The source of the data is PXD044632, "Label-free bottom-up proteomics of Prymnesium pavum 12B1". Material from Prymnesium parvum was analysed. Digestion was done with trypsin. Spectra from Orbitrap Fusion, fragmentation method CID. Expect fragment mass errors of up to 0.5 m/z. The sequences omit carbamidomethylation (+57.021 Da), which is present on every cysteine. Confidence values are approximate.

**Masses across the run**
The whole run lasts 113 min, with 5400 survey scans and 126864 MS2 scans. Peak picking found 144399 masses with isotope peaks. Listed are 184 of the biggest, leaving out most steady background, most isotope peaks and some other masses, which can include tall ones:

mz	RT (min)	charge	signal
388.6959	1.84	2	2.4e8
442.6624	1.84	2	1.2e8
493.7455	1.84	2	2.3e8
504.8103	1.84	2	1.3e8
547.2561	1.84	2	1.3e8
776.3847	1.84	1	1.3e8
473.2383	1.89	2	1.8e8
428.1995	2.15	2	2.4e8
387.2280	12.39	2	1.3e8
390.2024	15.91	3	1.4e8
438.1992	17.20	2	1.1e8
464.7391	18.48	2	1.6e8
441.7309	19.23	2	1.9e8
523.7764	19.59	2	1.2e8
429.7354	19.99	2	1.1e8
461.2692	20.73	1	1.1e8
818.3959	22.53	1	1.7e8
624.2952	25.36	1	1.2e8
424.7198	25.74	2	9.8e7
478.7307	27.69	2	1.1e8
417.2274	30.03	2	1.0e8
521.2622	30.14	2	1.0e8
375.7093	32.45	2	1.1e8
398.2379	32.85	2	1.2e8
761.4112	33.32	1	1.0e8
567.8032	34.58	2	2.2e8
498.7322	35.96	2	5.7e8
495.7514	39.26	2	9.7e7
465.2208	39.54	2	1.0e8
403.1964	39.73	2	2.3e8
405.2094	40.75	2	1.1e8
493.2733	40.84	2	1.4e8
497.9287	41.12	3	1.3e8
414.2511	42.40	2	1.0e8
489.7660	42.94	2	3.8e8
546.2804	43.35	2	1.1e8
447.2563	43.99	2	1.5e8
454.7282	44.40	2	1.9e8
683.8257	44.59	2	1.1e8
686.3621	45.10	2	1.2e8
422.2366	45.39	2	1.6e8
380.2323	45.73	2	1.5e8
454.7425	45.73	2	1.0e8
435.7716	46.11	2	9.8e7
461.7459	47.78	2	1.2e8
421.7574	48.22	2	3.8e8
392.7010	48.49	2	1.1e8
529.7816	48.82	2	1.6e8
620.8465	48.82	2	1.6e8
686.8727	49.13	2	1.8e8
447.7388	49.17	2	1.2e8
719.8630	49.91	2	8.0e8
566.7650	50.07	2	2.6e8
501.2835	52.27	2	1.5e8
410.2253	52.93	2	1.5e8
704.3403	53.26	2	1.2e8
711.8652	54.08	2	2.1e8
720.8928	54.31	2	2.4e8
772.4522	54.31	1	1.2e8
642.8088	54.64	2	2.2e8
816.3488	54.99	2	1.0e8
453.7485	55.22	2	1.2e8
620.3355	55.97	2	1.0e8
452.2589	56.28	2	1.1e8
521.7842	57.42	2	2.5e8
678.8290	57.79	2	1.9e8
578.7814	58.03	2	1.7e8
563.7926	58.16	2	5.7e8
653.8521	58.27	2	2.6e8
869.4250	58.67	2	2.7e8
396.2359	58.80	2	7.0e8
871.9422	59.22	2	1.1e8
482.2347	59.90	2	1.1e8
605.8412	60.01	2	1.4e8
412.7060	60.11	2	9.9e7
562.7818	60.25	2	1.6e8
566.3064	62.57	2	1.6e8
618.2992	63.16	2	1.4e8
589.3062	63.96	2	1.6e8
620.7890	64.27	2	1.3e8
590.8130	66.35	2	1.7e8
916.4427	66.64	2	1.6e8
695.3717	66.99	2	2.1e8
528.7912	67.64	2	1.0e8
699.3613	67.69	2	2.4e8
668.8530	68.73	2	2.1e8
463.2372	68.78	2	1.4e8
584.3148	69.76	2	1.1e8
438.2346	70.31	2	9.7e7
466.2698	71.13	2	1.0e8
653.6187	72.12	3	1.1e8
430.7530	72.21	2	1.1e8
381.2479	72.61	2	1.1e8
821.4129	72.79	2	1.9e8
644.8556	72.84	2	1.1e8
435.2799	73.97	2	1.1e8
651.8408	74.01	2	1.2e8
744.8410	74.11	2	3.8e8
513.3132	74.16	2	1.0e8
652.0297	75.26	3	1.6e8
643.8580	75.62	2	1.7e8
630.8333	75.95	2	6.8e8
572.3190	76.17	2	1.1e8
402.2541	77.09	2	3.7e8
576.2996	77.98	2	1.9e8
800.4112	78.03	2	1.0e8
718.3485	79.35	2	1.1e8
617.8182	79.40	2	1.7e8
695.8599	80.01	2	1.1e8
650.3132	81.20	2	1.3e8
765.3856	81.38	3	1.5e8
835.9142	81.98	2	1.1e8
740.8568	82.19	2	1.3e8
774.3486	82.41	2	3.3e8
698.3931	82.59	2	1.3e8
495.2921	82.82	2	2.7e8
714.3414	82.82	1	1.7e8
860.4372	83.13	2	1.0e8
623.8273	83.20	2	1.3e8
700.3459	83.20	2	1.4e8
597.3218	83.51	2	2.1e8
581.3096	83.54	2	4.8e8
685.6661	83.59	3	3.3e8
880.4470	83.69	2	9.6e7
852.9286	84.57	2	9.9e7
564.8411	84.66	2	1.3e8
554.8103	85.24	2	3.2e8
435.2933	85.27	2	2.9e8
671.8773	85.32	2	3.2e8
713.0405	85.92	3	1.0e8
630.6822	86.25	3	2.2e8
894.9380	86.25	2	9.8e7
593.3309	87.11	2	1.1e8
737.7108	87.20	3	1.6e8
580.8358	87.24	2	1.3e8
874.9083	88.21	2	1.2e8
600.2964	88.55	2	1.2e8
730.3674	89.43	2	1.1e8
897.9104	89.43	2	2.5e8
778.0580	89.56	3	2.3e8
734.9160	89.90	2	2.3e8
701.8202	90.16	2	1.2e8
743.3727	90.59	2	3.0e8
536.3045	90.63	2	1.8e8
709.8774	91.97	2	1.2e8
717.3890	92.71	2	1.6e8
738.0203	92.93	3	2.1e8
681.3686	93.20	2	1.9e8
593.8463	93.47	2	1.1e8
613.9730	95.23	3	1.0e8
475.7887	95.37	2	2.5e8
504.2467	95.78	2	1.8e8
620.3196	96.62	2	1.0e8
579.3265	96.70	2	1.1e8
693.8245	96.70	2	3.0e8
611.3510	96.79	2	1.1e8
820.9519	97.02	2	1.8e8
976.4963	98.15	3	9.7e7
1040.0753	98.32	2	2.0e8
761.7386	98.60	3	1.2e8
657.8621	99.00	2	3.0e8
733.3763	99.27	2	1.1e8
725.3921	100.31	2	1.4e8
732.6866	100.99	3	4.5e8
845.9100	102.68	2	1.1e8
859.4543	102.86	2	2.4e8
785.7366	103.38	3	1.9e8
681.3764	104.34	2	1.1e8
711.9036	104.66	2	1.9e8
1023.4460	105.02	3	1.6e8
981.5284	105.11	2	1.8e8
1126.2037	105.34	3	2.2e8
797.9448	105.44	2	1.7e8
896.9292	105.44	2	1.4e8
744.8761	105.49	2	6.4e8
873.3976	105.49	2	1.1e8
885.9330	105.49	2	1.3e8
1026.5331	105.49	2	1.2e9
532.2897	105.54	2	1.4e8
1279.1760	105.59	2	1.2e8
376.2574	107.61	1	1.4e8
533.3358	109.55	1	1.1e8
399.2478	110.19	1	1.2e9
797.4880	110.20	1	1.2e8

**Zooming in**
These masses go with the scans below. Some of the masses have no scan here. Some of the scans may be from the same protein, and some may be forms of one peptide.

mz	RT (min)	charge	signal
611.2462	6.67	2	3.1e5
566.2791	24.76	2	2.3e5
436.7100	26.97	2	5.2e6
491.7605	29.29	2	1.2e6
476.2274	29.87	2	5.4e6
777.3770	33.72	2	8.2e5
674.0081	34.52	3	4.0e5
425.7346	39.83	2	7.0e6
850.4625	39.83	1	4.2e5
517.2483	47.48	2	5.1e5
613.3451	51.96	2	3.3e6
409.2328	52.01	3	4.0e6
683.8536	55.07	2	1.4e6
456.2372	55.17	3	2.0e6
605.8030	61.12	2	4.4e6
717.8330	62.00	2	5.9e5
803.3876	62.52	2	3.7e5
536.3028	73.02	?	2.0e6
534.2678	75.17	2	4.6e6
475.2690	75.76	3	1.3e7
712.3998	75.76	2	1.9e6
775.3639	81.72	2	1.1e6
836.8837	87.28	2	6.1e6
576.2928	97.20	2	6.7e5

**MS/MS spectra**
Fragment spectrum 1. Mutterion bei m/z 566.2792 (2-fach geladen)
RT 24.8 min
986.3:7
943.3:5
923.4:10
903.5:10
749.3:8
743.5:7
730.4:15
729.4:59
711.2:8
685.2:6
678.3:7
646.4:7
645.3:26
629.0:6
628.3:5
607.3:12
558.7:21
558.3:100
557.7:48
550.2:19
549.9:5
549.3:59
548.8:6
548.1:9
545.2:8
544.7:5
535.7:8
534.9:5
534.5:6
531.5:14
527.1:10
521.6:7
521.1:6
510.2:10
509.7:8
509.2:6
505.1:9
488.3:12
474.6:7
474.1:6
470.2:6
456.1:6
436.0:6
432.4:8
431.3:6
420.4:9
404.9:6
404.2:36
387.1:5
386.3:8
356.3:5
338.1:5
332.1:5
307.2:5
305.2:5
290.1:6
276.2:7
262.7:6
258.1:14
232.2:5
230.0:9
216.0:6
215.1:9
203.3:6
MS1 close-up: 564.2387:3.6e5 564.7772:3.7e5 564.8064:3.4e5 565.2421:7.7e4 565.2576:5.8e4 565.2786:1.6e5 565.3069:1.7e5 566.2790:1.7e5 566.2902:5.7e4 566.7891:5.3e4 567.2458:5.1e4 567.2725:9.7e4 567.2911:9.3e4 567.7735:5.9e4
Top candidate: unassigned

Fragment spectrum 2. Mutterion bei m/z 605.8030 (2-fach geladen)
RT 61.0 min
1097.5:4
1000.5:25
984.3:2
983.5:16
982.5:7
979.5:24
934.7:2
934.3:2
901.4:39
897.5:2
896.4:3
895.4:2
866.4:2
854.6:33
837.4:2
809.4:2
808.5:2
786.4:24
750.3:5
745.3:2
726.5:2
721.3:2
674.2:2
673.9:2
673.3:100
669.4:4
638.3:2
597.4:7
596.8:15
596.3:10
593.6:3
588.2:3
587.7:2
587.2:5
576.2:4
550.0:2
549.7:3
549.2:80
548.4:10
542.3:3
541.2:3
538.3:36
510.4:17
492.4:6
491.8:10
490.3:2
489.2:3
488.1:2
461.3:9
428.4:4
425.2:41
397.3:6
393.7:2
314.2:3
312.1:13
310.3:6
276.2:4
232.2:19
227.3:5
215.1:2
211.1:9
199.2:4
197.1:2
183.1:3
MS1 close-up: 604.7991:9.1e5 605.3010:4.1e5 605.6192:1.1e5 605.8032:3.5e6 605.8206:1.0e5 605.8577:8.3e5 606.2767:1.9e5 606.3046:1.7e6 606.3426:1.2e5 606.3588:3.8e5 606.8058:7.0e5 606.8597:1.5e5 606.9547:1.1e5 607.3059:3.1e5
Top candidate: IPVDLPDNDGR (99%)
From: AAA+ ATPase domain-containing protein (AB1Y20_006266, A0AB34J1D8)
Ions assigned:
* 183.1 = a2
* 211.1 = b2
* 215.1 = y2-NH3
* 232.2 = y2
* 310.3 = b3
* 397.3 = a4
* 425.2 = b4
* 461.3 = y4
* 491.8 = y9-H2O^2
* 510.4 = a5
* 538.3 = b5
* 549.2 = y10^2
* 576.2 = y5
* 596.8 = precursor-H2O^2
* 673.3 = y6
* 750.3 = b7
* 786.4 = y7
* 901.4 = y8
* 979.5 = b9
* 982.5 = y9-H2O
* 983.5 = y9-NH3
* 984.3 = y9-NH3 iso1
* 1000.5 = y9
* 1097.5 = y10

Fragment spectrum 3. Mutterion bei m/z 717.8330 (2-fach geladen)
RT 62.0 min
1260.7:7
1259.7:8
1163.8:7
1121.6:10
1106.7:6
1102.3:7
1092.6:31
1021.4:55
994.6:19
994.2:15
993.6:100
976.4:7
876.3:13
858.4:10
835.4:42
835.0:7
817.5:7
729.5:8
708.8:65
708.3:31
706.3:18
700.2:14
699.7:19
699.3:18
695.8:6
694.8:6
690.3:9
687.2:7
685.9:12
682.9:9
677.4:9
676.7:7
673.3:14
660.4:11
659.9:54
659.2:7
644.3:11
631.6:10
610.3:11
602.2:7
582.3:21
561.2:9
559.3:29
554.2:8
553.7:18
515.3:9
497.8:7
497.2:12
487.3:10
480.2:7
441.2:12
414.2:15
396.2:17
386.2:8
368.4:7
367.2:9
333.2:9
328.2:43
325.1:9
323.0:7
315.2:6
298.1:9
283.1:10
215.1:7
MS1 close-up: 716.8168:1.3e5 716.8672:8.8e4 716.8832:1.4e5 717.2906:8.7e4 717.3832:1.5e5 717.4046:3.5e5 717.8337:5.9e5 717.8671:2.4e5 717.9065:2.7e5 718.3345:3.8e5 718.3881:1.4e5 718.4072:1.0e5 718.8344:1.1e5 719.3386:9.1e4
Top candidate: LGATAWEM[Oxidation]PEGTR (99%)
From: AAA+ ATPase domain-containing protein (AB1Y20_006266, A0AB34J1D8)
Ions assigned:
* 325.1 = b4-H2O
* 333.2 = y3
* 386.2 = a5
* 396.2 = b5-H2O
* 414.2 = b5
* 559.3 = y5
* 582.3 = b6-H2O
* 706.3 = y6
* 708.8 = precursor-H2O^2
* 729.5 = b7
* 817.5 = y7-H2O
* 835.4 = y7
* 858.4 = b8-H2O
* 876.3 = b8
* 1021.4 = y8
* 1092.6 = y9

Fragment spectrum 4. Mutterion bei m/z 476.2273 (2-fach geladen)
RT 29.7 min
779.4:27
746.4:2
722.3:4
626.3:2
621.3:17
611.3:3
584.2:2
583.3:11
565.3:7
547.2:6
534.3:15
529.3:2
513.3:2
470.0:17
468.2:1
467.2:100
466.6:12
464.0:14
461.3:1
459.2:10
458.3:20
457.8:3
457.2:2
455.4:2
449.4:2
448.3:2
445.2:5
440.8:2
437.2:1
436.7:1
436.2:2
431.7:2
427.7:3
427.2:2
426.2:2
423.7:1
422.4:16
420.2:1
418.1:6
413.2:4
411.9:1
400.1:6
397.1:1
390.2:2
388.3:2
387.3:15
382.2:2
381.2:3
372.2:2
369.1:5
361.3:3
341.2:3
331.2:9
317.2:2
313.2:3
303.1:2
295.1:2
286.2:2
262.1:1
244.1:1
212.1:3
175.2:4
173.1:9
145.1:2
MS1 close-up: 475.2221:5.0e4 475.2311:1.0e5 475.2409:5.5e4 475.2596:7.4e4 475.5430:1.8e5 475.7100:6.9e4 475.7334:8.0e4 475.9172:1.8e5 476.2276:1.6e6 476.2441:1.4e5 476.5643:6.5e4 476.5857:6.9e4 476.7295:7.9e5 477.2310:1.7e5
Top candidate: ATGTSFPDR (99%)
From: AAA+ ATPase domain-containing protein (AB1Y20_006266, A0AB34J1D8)
Ions assigned:
* 173.1 = b2
* 175.2 = y1
* 212.1 = b3-H2O
* 313.2 = b4-H2O
* 331.2 = b4
* 387.3 = y3
* 388.3 = y3 iso1
* 400.1 = b5-H2O
* 418.1 = b5
* 440.8 = y8^2
* 467.2 = precursor-H2O^2
* 534.3 = y4
* 547.2 = b6-H2O
* 565.3 = b6
* 621.3 = y5
* 722.3 = y6
* 779.4 = y7

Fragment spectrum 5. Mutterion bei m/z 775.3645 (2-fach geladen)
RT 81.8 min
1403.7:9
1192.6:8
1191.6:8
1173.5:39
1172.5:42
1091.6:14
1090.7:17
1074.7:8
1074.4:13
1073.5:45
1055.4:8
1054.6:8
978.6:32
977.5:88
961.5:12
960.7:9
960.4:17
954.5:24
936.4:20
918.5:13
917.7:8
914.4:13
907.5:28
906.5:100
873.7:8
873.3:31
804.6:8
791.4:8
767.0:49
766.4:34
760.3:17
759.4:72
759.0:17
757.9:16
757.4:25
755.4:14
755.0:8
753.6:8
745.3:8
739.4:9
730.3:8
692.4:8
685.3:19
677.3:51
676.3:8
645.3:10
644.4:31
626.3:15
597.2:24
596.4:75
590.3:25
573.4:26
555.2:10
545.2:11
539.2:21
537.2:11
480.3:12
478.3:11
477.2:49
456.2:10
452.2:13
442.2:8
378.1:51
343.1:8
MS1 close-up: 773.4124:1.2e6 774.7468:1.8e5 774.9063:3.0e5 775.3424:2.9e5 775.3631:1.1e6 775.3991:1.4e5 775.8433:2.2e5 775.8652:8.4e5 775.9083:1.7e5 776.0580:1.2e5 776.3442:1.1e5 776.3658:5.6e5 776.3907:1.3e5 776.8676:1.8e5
Top candidate: VDGSTLAFYGSNYR (99%)
From: Phospholipid scramblase (AB1Y20_006901, A0AB34J160)
Ions assigned:
* 442.2 = b5-H2O
* 452.2 = y3
* 539.2 = y4
* 573.4 = b6
* 596.4 = y5
* 597.2 = y5 iso1
* 626.3 = b7-H2O
* 644.4 = b7
* 645.3 = b7 iso1
* 759.4 = y6
* 760.3 = y6 iso1
* 766.4 = precursor-H2O^2
* 791.4 = b8
* 906.5 = y7
* 907.5 = y7 iso1
* 936.4 = b9-H2O
* 954.5 = b9
* 977.5 = y8
* 978.6 = y8 iso1
* 1090.7 = y9
* 1091.6 = y9 iso1
* 1191.6 = y10
* 1192.6 = y10 iso1

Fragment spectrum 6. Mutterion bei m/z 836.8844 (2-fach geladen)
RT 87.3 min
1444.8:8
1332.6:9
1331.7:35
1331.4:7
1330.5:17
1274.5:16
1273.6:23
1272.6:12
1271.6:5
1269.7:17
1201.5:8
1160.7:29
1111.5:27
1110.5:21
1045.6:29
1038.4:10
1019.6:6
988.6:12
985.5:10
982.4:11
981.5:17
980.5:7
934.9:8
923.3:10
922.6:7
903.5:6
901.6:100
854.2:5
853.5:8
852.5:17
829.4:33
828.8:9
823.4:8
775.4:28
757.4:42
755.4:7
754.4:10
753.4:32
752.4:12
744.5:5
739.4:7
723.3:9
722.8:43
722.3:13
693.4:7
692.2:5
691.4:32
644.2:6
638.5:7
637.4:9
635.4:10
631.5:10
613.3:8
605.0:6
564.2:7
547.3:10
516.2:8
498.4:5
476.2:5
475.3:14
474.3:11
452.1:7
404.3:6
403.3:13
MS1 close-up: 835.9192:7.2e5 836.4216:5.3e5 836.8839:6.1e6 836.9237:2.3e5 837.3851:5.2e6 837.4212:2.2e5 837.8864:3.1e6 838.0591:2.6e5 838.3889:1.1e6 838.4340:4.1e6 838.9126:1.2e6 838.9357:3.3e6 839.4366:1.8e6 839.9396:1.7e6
Top candidate: TEIGYEEVDYAIDR (90%)
From: AAA+ ATPase domain-containing protein (AB1Y20_006266, A0AB34J1D8)
Ions assigned:
* 403.3 = y3
* 474.3 = y4
* 564.2 = b5
* 637.4 = y5
* 693.4 = b6
* 752.4 = y6
* 903.5 = b8-H2O
* 980.5 = y8
* 1272.6 = y10

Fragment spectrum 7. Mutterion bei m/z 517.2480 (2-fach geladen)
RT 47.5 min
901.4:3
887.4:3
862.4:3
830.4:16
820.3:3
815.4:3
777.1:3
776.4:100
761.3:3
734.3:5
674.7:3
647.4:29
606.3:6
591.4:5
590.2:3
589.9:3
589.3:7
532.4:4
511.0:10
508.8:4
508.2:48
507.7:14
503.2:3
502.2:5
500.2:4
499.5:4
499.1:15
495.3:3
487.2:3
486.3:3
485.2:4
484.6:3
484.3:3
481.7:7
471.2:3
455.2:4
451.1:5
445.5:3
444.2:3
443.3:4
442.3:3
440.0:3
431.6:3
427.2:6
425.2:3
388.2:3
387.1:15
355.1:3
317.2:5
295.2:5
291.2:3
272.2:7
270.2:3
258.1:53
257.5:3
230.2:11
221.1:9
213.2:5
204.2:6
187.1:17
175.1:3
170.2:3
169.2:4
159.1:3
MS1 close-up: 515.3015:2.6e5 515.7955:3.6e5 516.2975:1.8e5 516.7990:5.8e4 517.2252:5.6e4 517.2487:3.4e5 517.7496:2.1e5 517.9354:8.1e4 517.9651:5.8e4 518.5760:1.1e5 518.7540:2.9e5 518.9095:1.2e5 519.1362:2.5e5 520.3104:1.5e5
Top candidate: AWEDSQLGK (99%)
From: Uncharacterized protein (AB1Y20_008114, A0AB34ITP4)
Ions assigned:
* 159.1 = Imm-W
* 187.1 = y2-NH3
* 204.2 = y2
* 230.2 = a2
* 258.1 = b2
* 317.2 = y3
* 387.1 = b3
* 388.2 = b3 iso1
* 484.3 = b4-H2O
* 502.2 = b4
* 508.2 = precursor-H2O^2
* 589.3 = b5
* 647.4 = y6
* 776.4 = y7
* 830.4 = b7
* 887.4 = b8

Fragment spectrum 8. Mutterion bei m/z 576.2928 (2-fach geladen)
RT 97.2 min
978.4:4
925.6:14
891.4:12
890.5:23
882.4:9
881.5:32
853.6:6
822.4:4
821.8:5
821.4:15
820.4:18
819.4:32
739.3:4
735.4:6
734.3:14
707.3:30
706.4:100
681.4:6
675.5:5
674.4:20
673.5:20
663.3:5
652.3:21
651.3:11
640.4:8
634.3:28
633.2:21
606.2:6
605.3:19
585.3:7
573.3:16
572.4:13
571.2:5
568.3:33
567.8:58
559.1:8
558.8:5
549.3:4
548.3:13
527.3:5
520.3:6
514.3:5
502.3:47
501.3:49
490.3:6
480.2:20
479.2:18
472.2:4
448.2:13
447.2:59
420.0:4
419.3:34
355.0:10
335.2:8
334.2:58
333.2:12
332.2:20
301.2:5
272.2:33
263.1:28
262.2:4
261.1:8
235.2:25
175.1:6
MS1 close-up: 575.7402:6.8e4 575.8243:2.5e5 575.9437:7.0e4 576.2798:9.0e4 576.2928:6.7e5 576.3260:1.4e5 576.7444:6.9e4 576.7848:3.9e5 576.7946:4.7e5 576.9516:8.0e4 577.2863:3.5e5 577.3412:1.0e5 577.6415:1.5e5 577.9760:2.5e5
Top candidate: [Acetyl]-AFAFTAPSAAR (99%)
From: Uncharacterized protein (AB1Y20_014340, A0AB34IDD9)
Ions assigned:
* 175.1 = y1
* 261.1 = b2
* 332.2 = b3
* 479.2 = b4
* 501.3 = y5
* 572.4 = y6
* 633.2 = b6-H2O
* 651.3 = b6
* 673.5 = y7
* 891.4 = y9

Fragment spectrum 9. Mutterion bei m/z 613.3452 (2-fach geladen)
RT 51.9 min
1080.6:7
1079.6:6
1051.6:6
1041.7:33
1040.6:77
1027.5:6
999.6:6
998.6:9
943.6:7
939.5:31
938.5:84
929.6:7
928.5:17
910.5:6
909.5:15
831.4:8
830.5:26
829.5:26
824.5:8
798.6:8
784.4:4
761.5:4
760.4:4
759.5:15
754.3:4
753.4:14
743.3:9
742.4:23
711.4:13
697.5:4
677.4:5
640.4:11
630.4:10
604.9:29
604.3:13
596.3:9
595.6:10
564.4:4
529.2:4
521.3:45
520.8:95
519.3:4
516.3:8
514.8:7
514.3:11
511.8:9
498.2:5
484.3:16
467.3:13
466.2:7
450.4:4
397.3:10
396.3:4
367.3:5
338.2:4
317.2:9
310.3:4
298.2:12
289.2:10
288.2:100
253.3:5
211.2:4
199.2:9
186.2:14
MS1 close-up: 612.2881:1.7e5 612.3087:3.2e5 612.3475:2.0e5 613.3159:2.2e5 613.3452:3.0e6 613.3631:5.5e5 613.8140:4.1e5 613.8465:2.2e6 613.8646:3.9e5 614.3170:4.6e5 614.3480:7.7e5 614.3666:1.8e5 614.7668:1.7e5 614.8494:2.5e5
Top candidate: GKPLAENLDLR (99%)
From: AAA+ ATPase domain-containing protein (AB1Y20_006266, A0AB34J1D8)
Ions assigned:
* 186.2 = b2
* 288.2 = y2
* 396.3 = b4
* 450.4 = b5-NH3
* 467.3 = b5
* 511.8 = y9-H2O^2
* 516.3 = y4
* 520.8 = y9^2
* 596.3 = b6
* 604.3 = precursor-H2O^2
* 630.4 = y5
* 742.4 = y6-NH3
* 743.3 = y6-NH3 iso1
* 759.5 = y6
* 760.4 = y6 iso1
* 830.5 = y7
* 831.4 = y7 iso1
* 938.5 = b9
* 939.5 = b9 iso1
* 943.6 = y8
* 1040.6 = y9
* 1041.7 = y9 iso1
* 1051.6 = b10

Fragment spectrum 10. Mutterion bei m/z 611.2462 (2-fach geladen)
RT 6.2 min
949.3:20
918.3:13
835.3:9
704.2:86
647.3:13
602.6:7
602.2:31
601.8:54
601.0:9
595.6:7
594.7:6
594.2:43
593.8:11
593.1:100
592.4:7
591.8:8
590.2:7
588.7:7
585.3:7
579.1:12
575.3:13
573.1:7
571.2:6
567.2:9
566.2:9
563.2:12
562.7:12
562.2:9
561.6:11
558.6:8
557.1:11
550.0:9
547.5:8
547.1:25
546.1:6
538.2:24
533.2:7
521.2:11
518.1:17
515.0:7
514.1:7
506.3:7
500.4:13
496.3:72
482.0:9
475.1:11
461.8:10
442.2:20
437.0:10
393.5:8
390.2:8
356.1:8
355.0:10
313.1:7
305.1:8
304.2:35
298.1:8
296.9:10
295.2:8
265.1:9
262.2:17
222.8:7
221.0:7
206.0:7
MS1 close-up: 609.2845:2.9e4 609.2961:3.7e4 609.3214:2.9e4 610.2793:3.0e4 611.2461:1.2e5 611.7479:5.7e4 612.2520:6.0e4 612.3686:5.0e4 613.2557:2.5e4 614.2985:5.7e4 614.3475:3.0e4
Top candidate: AGSGGGMGGGNDER (99%)
From: AAA+ ATPase domain-containing protein (AB1Y20_006266, A0AB34J1D8)
Ions assigned:
* 304.2 = y2
* 313.1 = b5-NH3
* 475.1 = y10^2
* 518.1 = b7
* 533.2 = y4
* 557.1 = b8-H2O
* 573.1 = y5-NH3
* 575.3 = b8
* 590.2 = y5
* 601.8 = precursor-H2O^2
* 647.3 = y6
* 704.2 = y7
* 835.3 = y8
* 918.3 = b12
* 949.3 = y10

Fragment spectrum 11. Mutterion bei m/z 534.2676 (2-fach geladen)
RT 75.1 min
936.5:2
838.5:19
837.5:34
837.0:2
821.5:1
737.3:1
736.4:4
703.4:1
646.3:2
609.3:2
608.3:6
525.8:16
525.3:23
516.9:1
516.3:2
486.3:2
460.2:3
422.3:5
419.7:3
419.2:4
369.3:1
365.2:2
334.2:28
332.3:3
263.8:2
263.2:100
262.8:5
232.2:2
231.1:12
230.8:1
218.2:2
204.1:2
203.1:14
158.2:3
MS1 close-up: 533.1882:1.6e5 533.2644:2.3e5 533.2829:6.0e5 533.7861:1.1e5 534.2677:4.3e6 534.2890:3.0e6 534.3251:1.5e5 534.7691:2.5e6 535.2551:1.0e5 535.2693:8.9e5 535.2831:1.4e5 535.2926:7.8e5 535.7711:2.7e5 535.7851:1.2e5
Top candidate: MVTQWGFAK (99%)
From: AAA+ ATPase domain-containing protein (AB1Y20_006266, A0AB34J1D8)
Ions assigned:
* 203.1 = a2
* 218.2 = y2
* 231.1 = b2
* 332.3 = b3
* 365.2 = y3
* 419.2 = y7^2
* 422.3 = y4
* 460.2 = b4
* 525.3 = precursor-H2O^2
* 608.3 = y5
* 609.3 = y5 iso1
* 646.3 = b5
* 736.4 = y6
* 737.3 = y6 iso1
* 837.5 = y7
* 838.5 = y7 iso1

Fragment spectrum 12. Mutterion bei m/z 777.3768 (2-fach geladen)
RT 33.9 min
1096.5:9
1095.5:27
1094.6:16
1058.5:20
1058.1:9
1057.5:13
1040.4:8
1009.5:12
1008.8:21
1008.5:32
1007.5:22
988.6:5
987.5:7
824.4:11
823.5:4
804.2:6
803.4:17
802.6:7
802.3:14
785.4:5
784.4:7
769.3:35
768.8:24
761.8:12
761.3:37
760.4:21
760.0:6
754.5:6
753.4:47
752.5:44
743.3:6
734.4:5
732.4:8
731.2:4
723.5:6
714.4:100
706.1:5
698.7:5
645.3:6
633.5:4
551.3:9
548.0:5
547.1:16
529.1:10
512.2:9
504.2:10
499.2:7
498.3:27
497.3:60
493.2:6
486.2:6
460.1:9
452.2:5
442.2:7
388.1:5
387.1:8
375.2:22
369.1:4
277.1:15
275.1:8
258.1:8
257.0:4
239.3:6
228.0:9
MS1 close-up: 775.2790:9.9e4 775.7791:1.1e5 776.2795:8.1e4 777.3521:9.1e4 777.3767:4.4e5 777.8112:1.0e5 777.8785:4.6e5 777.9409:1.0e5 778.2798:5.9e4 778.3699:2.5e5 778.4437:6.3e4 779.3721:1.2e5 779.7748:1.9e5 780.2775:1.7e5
Top candidate: SATAESPSAPASPPAGR (90%)
From: Phospholipid scramblase (AB1Y20_006901, A0AB34J160)
Ions assigned:
* 442.2 = b5-H2O
* 460.1 = b5
* 497.3 = y5
* 498.3 = y5 iso1
* 504.2 = y11^2
* 529.1 = b6-H2O
* 547.1 = b6
* 548.0 = b6 iso1
* 731.2 = b8
* 734.4 = y8-H2O
* 752.5 = y8
* 769.3 = precursor-NH3^2
* 784.4 = b9-H2O
* 802.3 = b9
* 823.5 = y9
* 1007.5 = y11
* 1057.5 = b12
* 1094.6 = y12

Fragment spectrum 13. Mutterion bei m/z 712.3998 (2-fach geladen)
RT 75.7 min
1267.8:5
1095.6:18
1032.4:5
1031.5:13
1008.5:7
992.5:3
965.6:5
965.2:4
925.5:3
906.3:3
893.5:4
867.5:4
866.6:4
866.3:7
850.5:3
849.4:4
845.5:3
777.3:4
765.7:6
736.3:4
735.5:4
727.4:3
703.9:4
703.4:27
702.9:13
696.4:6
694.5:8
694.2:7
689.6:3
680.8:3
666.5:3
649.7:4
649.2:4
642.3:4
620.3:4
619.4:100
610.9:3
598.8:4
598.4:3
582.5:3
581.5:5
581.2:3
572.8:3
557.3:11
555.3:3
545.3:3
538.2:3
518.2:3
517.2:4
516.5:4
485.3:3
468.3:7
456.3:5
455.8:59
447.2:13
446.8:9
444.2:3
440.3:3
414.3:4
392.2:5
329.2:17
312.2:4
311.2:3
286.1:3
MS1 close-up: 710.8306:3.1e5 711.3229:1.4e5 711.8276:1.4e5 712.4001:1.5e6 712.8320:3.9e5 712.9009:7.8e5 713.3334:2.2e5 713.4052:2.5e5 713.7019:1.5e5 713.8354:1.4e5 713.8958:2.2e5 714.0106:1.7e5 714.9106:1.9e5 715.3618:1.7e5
Top candidate: ADVLDQALLRPGR (99%)
From: AAA+ ATPase domain-containing protein (AB1Y20_006266, A0AB34J1D8)
Ions assigned:
* 286.1 = b3
* 311.2 = y3-H2O
* 312.2 = y3-NH3
* 329.2 = y3
* 455.8 = y8^2
* 468.3 = y4-NH3
* 485.3 = y4
* 598.4 = y5
* 619.4 = y11^2
* 642.3 = b6
* 694.5 = y6-NH3
* 696.4 = b7-NH3
* 703.4 = precursor-H2O^2
* 893.5 = y8-NH3
* 1008.5 = y9-NH3
* 1095.6 = b10

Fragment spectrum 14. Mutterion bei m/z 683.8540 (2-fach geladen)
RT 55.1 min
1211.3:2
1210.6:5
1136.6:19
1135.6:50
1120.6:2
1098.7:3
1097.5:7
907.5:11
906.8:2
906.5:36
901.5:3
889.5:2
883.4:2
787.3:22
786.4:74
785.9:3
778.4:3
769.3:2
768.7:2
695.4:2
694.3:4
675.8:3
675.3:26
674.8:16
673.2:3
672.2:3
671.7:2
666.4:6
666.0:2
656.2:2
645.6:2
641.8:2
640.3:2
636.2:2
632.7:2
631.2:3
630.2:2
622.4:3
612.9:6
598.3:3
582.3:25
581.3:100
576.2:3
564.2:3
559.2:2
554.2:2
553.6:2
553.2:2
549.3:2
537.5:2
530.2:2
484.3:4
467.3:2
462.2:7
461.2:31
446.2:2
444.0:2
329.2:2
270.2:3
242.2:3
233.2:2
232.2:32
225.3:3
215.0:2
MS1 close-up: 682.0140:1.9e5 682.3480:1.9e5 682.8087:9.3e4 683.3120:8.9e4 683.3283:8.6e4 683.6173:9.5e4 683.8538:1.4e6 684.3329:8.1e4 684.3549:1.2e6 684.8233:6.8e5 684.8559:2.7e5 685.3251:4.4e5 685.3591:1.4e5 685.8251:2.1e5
Compared with scan 2, this peptide measures about 156.10 Da heavier. Recurring here: scan 2's y2, y4, y5, y6, y7, y8 and y10. Shifted by that mass: scan 2's b4 to 581.3 (b5 here), b5 to 694.3 (b6 here), b7 to 906.5 (b8 here), b9 to 1135.6 (b10 here).
Top candidate: RIPVDLPDNDGR (99%)
From: AAA+ ATPase domain-containing protein (AB1Y20_006266, A0AB34J1D8)
Ions assigned:
* 232.2 = y2
* 242.2 = a2
* 270.2 = b2
* 329.2 = y3-H2O
* 461.2 = y4
* 462.2 = y4 iso1
* 559.2 = y5-NH3
* 564.2 = b5-NH3
* 576.2 = y5
* 581.3 = b5
* 582.3 = b5 iso1
* 666.4 = a6
* 673.2 = y6
* 674.8 = precursor-H2O^2
* 694.3 = b6
* 695.4 = b6 iso1
* 786.4 = y7
* 787.3 = y7 iso1
* 883.4 = y8-H2O
* 889.5 = b8-NH3
* 901.5 = y8
* 906.5 = b8
* 1097.5 = y10
* 1135.6 = b10
* 1136.6 = b10 iso1
* 1210.6 = y11

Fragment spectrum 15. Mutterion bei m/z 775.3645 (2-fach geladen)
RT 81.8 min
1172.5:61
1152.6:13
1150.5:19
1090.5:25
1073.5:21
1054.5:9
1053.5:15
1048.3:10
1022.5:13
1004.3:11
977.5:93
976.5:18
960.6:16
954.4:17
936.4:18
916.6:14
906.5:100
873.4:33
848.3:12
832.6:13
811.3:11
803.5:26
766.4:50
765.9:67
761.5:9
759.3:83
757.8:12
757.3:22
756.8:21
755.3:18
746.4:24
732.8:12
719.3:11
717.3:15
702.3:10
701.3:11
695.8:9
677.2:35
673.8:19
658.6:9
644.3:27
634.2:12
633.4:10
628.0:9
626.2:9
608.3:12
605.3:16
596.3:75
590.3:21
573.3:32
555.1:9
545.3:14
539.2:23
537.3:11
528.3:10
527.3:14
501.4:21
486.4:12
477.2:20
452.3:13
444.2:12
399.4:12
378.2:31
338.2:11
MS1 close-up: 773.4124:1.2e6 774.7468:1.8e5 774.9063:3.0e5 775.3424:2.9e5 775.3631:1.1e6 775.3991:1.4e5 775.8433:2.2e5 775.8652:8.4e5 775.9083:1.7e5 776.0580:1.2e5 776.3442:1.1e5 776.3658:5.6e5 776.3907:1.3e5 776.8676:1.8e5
The same precursor as scan 5 and at about the same time. The peaks in common include scan 5's b9, y3, y4, y5, y6, y7, y8 and y9.
Top candidate: VDGSTLAFYGSNYR (99%)
From: Phospholipid scramblase (AB1Y20_006901, A0AB34J160)
Ions assigned:
* 338.2 = y2
* 452.3 = y3
* 539.2 = y4
* 545.3 = a6
* 573.3 = b6
* 596.3 = y5
* 644.3 = b7
* 759.3 = y6
* 765.9 = precursor-H2O^2
* 906.5 = y7
* 936.4 = b9-H2O
* 954.4 = b9
* 977.5 = y8
* 1073.5 = y9-NH3
* 1090.5 = y9

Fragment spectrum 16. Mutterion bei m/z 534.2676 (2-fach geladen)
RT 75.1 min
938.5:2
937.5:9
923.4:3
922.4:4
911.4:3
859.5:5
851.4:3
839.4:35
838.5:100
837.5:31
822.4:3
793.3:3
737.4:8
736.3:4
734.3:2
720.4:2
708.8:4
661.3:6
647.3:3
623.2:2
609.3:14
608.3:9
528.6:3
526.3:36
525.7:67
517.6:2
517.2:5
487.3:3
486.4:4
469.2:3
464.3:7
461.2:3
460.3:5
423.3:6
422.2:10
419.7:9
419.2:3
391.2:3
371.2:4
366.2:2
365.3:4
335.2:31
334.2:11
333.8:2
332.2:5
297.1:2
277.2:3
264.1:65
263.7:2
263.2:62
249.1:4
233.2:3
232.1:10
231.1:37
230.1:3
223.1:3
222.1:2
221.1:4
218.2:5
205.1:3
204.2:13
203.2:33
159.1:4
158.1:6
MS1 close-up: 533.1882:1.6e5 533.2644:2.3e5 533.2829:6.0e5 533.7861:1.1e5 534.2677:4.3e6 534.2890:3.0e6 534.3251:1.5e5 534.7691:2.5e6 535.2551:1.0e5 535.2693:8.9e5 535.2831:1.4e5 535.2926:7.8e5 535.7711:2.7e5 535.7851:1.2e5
Same precursor as scan 11 and at about the same time. Recurring here: that scan's b4, y2, y3, y4, y5, y6, y7 and y7^2.
Top candidate: MVTQWGFAK (99%)
From: AAA+ ATPase domain-containing protein (AB1Y20_006266, A0AB34J1D8)
Ions assigned:
* 203.2 = a2
* 218.2 = y2
* 231.1 = b2
* 332.2 = b3
* 365.3 = y3
* 419.7 = y7^2
* 422.2 = y4
* 460.3 = b4
* 525.7 = precursor-H2O^2
* 608.3 = y5
* 736.3 = y6
* 822.4 = a7
* 837.5 = y7

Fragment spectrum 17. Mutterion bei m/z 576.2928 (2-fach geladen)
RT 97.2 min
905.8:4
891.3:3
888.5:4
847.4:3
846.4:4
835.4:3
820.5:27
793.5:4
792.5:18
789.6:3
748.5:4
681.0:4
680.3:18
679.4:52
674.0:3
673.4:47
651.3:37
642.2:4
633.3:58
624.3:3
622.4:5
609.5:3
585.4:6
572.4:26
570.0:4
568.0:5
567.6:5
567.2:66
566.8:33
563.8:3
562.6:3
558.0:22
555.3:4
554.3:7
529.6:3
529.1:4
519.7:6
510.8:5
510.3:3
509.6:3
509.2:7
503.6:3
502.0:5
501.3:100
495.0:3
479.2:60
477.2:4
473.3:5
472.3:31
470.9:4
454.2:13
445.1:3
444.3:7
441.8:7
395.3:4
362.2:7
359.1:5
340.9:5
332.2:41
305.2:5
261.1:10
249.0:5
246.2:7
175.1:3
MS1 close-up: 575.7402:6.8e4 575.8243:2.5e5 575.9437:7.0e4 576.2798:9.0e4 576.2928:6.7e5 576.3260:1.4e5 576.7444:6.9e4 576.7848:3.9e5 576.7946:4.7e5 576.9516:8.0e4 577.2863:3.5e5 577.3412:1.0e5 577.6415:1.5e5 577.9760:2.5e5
The same precursor as scan 8 and at about the same time. Shared peaks include scan 8's b2, b3, b4, b6, y1, y5, y6 and y7.
Top candidate: [Acetyl]-AFAFTAPSAAR (99%)
From: Uncharacterized protein (AB1Y20_014340, A0AB34IDD9)
Ions assigned:
* 175.1 = y1
* 246.2 = y2
* 261.1 = b2
* 332.2 = b3
* 479.2 = b4
* 501.3 = y5
* 554.3 = y6-H2O
* 567.2 = precursor-H2O^2
* 572.4 = y6
* 633.3 = b6-H2O
* 651.3 = b6
* 673.4 = y7
* 748.5 = b7
* 820.5 = y8
* 835.4 = b8
* 888.5 = b9-H2O

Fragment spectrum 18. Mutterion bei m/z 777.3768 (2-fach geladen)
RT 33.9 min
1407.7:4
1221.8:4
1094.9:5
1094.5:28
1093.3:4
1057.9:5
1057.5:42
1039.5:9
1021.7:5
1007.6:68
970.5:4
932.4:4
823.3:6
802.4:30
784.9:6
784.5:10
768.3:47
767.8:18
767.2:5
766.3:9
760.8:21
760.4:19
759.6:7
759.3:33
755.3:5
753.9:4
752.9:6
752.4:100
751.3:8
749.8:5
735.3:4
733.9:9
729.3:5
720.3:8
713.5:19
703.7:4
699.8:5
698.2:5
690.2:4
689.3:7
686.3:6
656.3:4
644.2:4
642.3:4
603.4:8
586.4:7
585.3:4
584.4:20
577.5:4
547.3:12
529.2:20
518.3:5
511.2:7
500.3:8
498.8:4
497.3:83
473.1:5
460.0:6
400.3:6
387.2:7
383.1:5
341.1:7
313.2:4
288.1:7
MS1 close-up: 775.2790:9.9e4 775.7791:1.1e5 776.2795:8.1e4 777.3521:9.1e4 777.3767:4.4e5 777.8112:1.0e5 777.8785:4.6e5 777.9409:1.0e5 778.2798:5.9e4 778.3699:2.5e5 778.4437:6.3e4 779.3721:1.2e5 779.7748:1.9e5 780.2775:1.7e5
Same precursor as scan 12 and at about the same time. Shared peaks include scan 12's b6, b9, b12, y5, y8, y11 and y12.
Top candidate: SATAESPSAPASPPAGR (99%)
From: Phospholipid scramblase (AB1Y20_006901, A0AB34J160)
Ions assigned:
* 313.2 = b4-H2O
* 383.1 = y4-NH3
* 400.3 = y4
* 497.3 = y5
* 529.2 = b6-H2O
* 547.3 = b6
* 584.4 = y6
* 585.3 = y6 iso1
* 644.2 = b7
* 713.5 = b8-H2O
* 733.9 = y16^2
* 752.4 = y8
* 768.3 = precursor-H2O^2
* 784.5 = b9-H2O
* 802.4 = b9
* 970.5 = b11
* 1007.6 = y11
* 1039.5 = b12-H2O
* 1057.5 = b12
* 1094.5 = y12

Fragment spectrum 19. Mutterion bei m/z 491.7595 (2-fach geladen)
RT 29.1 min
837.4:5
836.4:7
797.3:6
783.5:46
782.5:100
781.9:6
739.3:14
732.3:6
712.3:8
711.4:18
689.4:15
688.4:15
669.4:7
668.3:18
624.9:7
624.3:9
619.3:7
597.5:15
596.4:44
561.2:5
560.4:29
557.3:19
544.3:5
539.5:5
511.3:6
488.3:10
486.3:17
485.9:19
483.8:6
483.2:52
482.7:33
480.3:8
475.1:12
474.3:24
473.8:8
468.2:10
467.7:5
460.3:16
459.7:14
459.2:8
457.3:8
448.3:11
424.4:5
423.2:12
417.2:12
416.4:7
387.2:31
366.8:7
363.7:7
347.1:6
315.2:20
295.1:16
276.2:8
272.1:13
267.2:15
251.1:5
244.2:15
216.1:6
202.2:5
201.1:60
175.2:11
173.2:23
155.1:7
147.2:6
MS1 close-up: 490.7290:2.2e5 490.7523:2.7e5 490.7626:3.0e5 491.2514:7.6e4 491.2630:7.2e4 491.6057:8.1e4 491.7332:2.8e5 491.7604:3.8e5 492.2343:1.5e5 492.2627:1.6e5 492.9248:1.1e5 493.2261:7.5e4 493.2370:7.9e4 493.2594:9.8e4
Top candidate: AEADPALAPK (85%); or another sequence or form (15%)
From: Phospholipid scramblase (AB1Y20_006901, A0AB34J160)
Ions assigned:
* 147.2 = y1
* 173.2 = a2
* 201.1 = b2
* 244.2 = y2 or a3
* 272.1 = b3
* 315.2 = y3
* 387.2 = b4
* 483.2 = precursor-H2O^2
* 596.4 = y6
* 597.5 = y6 iso1
* 668.3 = b7
* 669.4 = b7 iso1
* 711.4 = y7
* 712.3 = y7 iso1
* 739.3 = b8
* 782.5 = y8
* 783.5 = y8 iso1
* 836.4 = b9

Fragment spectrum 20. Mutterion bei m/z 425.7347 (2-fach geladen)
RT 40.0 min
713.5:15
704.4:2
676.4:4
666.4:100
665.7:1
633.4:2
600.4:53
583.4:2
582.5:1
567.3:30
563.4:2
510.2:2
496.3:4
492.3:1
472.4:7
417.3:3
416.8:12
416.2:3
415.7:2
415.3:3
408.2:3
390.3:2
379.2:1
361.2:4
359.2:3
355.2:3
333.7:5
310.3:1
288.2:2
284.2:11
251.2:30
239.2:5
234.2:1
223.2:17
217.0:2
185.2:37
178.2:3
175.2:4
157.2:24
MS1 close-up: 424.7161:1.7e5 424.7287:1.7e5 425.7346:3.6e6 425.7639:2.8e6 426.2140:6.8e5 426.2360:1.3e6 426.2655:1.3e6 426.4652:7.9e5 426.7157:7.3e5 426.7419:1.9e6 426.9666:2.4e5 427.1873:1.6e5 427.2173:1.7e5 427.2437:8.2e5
Top candidate: ALVADAYK (99%)
From: AAA+ ATPase domain-containing protein (AB1Y20_006266, A0AB34J1D8)
Ions assigned:
* 157.2 = a2
* 185.2 = b2
* 284.2 = b3
* 333.7 = y6^2
* 355.2 = b4
* 416.8 = precursor-H2O^2
* 496.3 = y4
* 567.3 = y5
* 666.4 = y6
* 676.4 = a7
* 704.4 = b7

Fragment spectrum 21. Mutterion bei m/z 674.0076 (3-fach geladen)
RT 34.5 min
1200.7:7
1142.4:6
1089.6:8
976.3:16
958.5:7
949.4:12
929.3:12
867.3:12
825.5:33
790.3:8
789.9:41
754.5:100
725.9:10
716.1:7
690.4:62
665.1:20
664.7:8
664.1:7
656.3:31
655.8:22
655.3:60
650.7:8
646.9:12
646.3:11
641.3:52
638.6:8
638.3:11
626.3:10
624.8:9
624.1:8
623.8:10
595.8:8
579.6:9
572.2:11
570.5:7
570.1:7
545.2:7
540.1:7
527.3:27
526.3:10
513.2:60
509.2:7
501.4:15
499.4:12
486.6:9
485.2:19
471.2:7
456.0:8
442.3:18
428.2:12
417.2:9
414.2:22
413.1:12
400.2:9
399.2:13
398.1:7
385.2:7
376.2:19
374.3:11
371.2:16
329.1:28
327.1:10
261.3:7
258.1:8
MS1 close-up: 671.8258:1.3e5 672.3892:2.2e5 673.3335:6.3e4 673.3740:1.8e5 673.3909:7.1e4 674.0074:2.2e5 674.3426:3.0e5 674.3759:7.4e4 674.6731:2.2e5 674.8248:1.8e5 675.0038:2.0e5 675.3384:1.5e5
Top candidate: AAEVAAGAPSRPPVNEQNGGK (90%)
From: CS domain-containing protein (AB1Y20_018940, A0AB34JTR0)
Ions assigned:
* 261.3 = y3
* 371.2 = b4
* 399.2 = y11^3
* 413.1 = b10^2
* 428.2 = y12^3
* 442.3 = b5
* 513.2 = b6
* 638.3 = b14^2
* 641.3 = b8
* 650.7 = y20^3
* 690.4 = y13^2
* 725.9 = y14^2
* 754.5 = y15^2
* 789.9 = y16^2
* 825.5 = b10 or y17^2

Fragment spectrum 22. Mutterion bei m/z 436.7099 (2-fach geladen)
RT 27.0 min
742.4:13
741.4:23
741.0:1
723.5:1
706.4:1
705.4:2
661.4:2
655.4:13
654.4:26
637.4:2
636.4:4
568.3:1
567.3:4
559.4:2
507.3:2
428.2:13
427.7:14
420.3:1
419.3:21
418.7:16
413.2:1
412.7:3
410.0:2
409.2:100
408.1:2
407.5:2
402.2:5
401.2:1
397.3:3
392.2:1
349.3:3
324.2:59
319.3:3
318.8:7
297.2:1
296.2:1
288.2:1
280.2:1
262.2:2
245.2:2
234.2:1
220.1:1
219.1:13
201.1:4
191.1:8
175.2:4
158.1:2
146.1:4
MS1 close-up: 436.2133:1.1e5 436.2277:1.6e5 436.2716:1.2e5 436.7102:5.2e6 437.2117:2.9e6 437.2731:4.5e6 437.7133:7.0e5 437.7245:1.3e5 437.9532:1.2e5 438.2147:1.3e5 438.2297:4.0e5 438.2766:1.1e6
Top candidate: MSSGLYSK (95%)
From: AAA+ ATPase domain-containing protein (AB1Y20_006266, A0AB34J1D8)
Ions assigned:
* 191.1 = a2
* 201.1 = b2-H2O
* 219.1 = b2
* 318.8 = y6-H2O^2
* 397.3 = y3
* 427.7 = precursor-H2O^2
* 567.3 = y5
* 568.3 = y5 iso1
* 636.4 = y6-H2O
* 654.4 = y6
* 655.4 = y6 iso1
* 741.4 = y7
* 742.4 = y7 iso1

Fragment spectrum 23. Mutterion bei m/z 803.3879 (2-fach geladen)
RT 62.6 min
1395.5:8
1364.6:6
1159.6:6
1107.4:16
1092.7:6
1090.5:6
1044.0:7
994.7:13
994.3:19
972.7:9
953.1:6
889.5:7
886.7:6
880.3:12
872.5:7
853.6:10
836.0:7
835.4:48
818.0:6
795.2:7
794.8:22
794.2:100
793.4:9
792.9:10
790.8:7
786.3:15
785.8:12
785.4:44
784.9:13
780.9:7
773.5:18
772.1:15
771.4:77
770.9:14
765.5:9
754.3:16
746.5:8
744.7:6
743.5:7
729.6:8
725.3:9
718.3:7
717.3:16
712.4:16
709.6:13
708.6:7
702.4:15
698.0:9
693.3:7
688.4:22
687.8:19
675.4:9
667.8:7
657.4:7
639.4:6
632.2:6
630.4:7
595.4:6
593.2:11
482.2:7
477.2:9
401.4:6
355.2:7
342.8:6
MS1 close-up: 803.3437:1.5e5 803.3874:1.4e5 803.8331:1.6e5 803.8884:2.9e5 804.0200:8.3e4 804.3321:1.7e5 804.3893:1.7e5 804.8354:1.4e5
Top candidate: QLEQLNYSADEAPK (90%)
From: LamG-like jellyroll fold domain-containing protein (AB1Y20_020334, A0AB34JWT4)
Ions assigned:
* 482.2 = b4-NH3
* 595.4 = b5-NH3
* 630.4 = y6
* 717.3 = y7
* 718.3 = y7 iso1
* 794.2 = precursor-H2O^2
* 880.3 = y8
* 889.5 = b7
* 994.3 = y9
* 1090.5 = y10-NH3
* 1107.4 = y10
* 1364.6 = y12

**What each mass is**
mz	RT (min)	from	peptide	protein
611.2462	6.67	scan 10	AGSGGGMGGGNDER	AAA+ ATPase domain-containing protein (A0AB34J1D8)
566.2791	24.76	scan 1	unassigned	-
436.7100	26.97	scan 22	MSSGLYSK	AAA+ ATPase domain-containing protein (A0AB34J1D8)
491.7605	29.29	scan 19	AEADPALAPK	Phospholipid scramblase (A0AB34J160)
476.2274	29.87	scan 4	ATGTSFPDR	AAA+ ATPase domain-containing protein (A0AB34J1D8)
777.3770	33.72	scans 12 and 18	SATAESPSAPASPPAGR	Phospholipid scramblase (A0AB34J160)
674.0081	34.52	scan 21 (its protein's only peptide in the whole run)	AAEVAAGAPSRPPVNEQNGGK	CS domain-containing protein (A0AB34JTR0) (rests on one peptide)
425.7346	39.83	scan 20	ALVADAYK	AAA+ ATPase domain-containing protein (A0AB34J1D8)
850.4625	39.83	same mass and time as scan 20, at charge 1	ALVADAYK	AAA+ ATPase domain-containing protein (A0AB34J1D8)
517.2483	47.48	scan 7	AWEDSQLGK	Uncharacterized protein (A0AB34ITP4)
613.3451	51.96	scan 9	GKPLAENLDLR	AAA+ ATPase domain-containing protein (A0AB34J1D8)
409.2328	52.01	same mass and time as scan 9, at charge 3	GKPLAENLDLR	AAA+ ATPase domain-containing protein (A0AB34J1D8)
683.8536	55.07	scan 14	RIPVDLPDNDGR	AAA+ ATPase domain-containing protein (A0AB34J1D8)
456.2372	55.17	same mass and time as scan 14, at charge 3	RIPVDLPDNDGR	AAA+ ATPase domain-containing protein (A0AB34J1D8)
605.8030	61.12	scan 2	IPVDLPDNDGR	AAA+ ATPase domain-containing protein (A0AB34J1D8)
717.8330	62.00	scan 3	LGATAWEM[Oxidation]PEGTR	AAA+ ATPase domain-containing protein (A0AB34J1D8)
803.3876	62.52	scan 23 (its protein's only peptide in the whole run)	QLEQLNYSADEAPK	LamG-like jellyroll fold domain-containing protein (A0AB34JWT4) (rests on one peptide)
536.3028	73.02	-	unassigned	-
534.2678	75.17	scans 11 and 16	MVTQWGFAK	AAA+ ATPase domain-containing protein (A0AB34J1D8)
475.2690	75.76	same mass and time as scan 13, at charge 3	ADVLDQALLRPGR	AAA+ ATPase domain-containing protein (A0AB34J1D8)
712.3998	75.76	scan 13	ADVLDQALLRPGR	AAA+ ATPase domain-containing protein (A0AB34J1D8)
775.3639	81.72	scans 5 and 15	VDGSTLAFYGSNYR	Phospholipid scramblase (A0AB34J160)
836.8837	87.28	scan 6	TEIGYEEVDYAIDR	AAA+ ATPase domain-containing protein (A0AB34J1D8)
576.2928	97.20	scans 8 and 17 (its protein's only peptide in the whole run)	[Acetyl]-AFAFTAPSAAR	Uncharacterized protein (A0AB34IDD9) (rests on one peptide)

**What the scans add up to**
- Scans 2, 3, 4, 6, 9, 10, 11, 13, 14, 16, 20 and 22: 11 peptides of AAA+ ATPase domain-containing protein (AB1Y20_006266, A0AB34J1D8). These scans cover residues 309-322, 351-363, 367-378, 388-398, 429-442, 450-458, 507-514, 558-566, 569-581 and 602-609 of its 667 residues.
- Scans 5, 12, 15, 18 and 19: 3 peptides of Phospholipid scramblase (AB1Y20_006901, A0AB34J160). These scans cover residues 26-42, 80-93 and 116-125 of its 210 residues.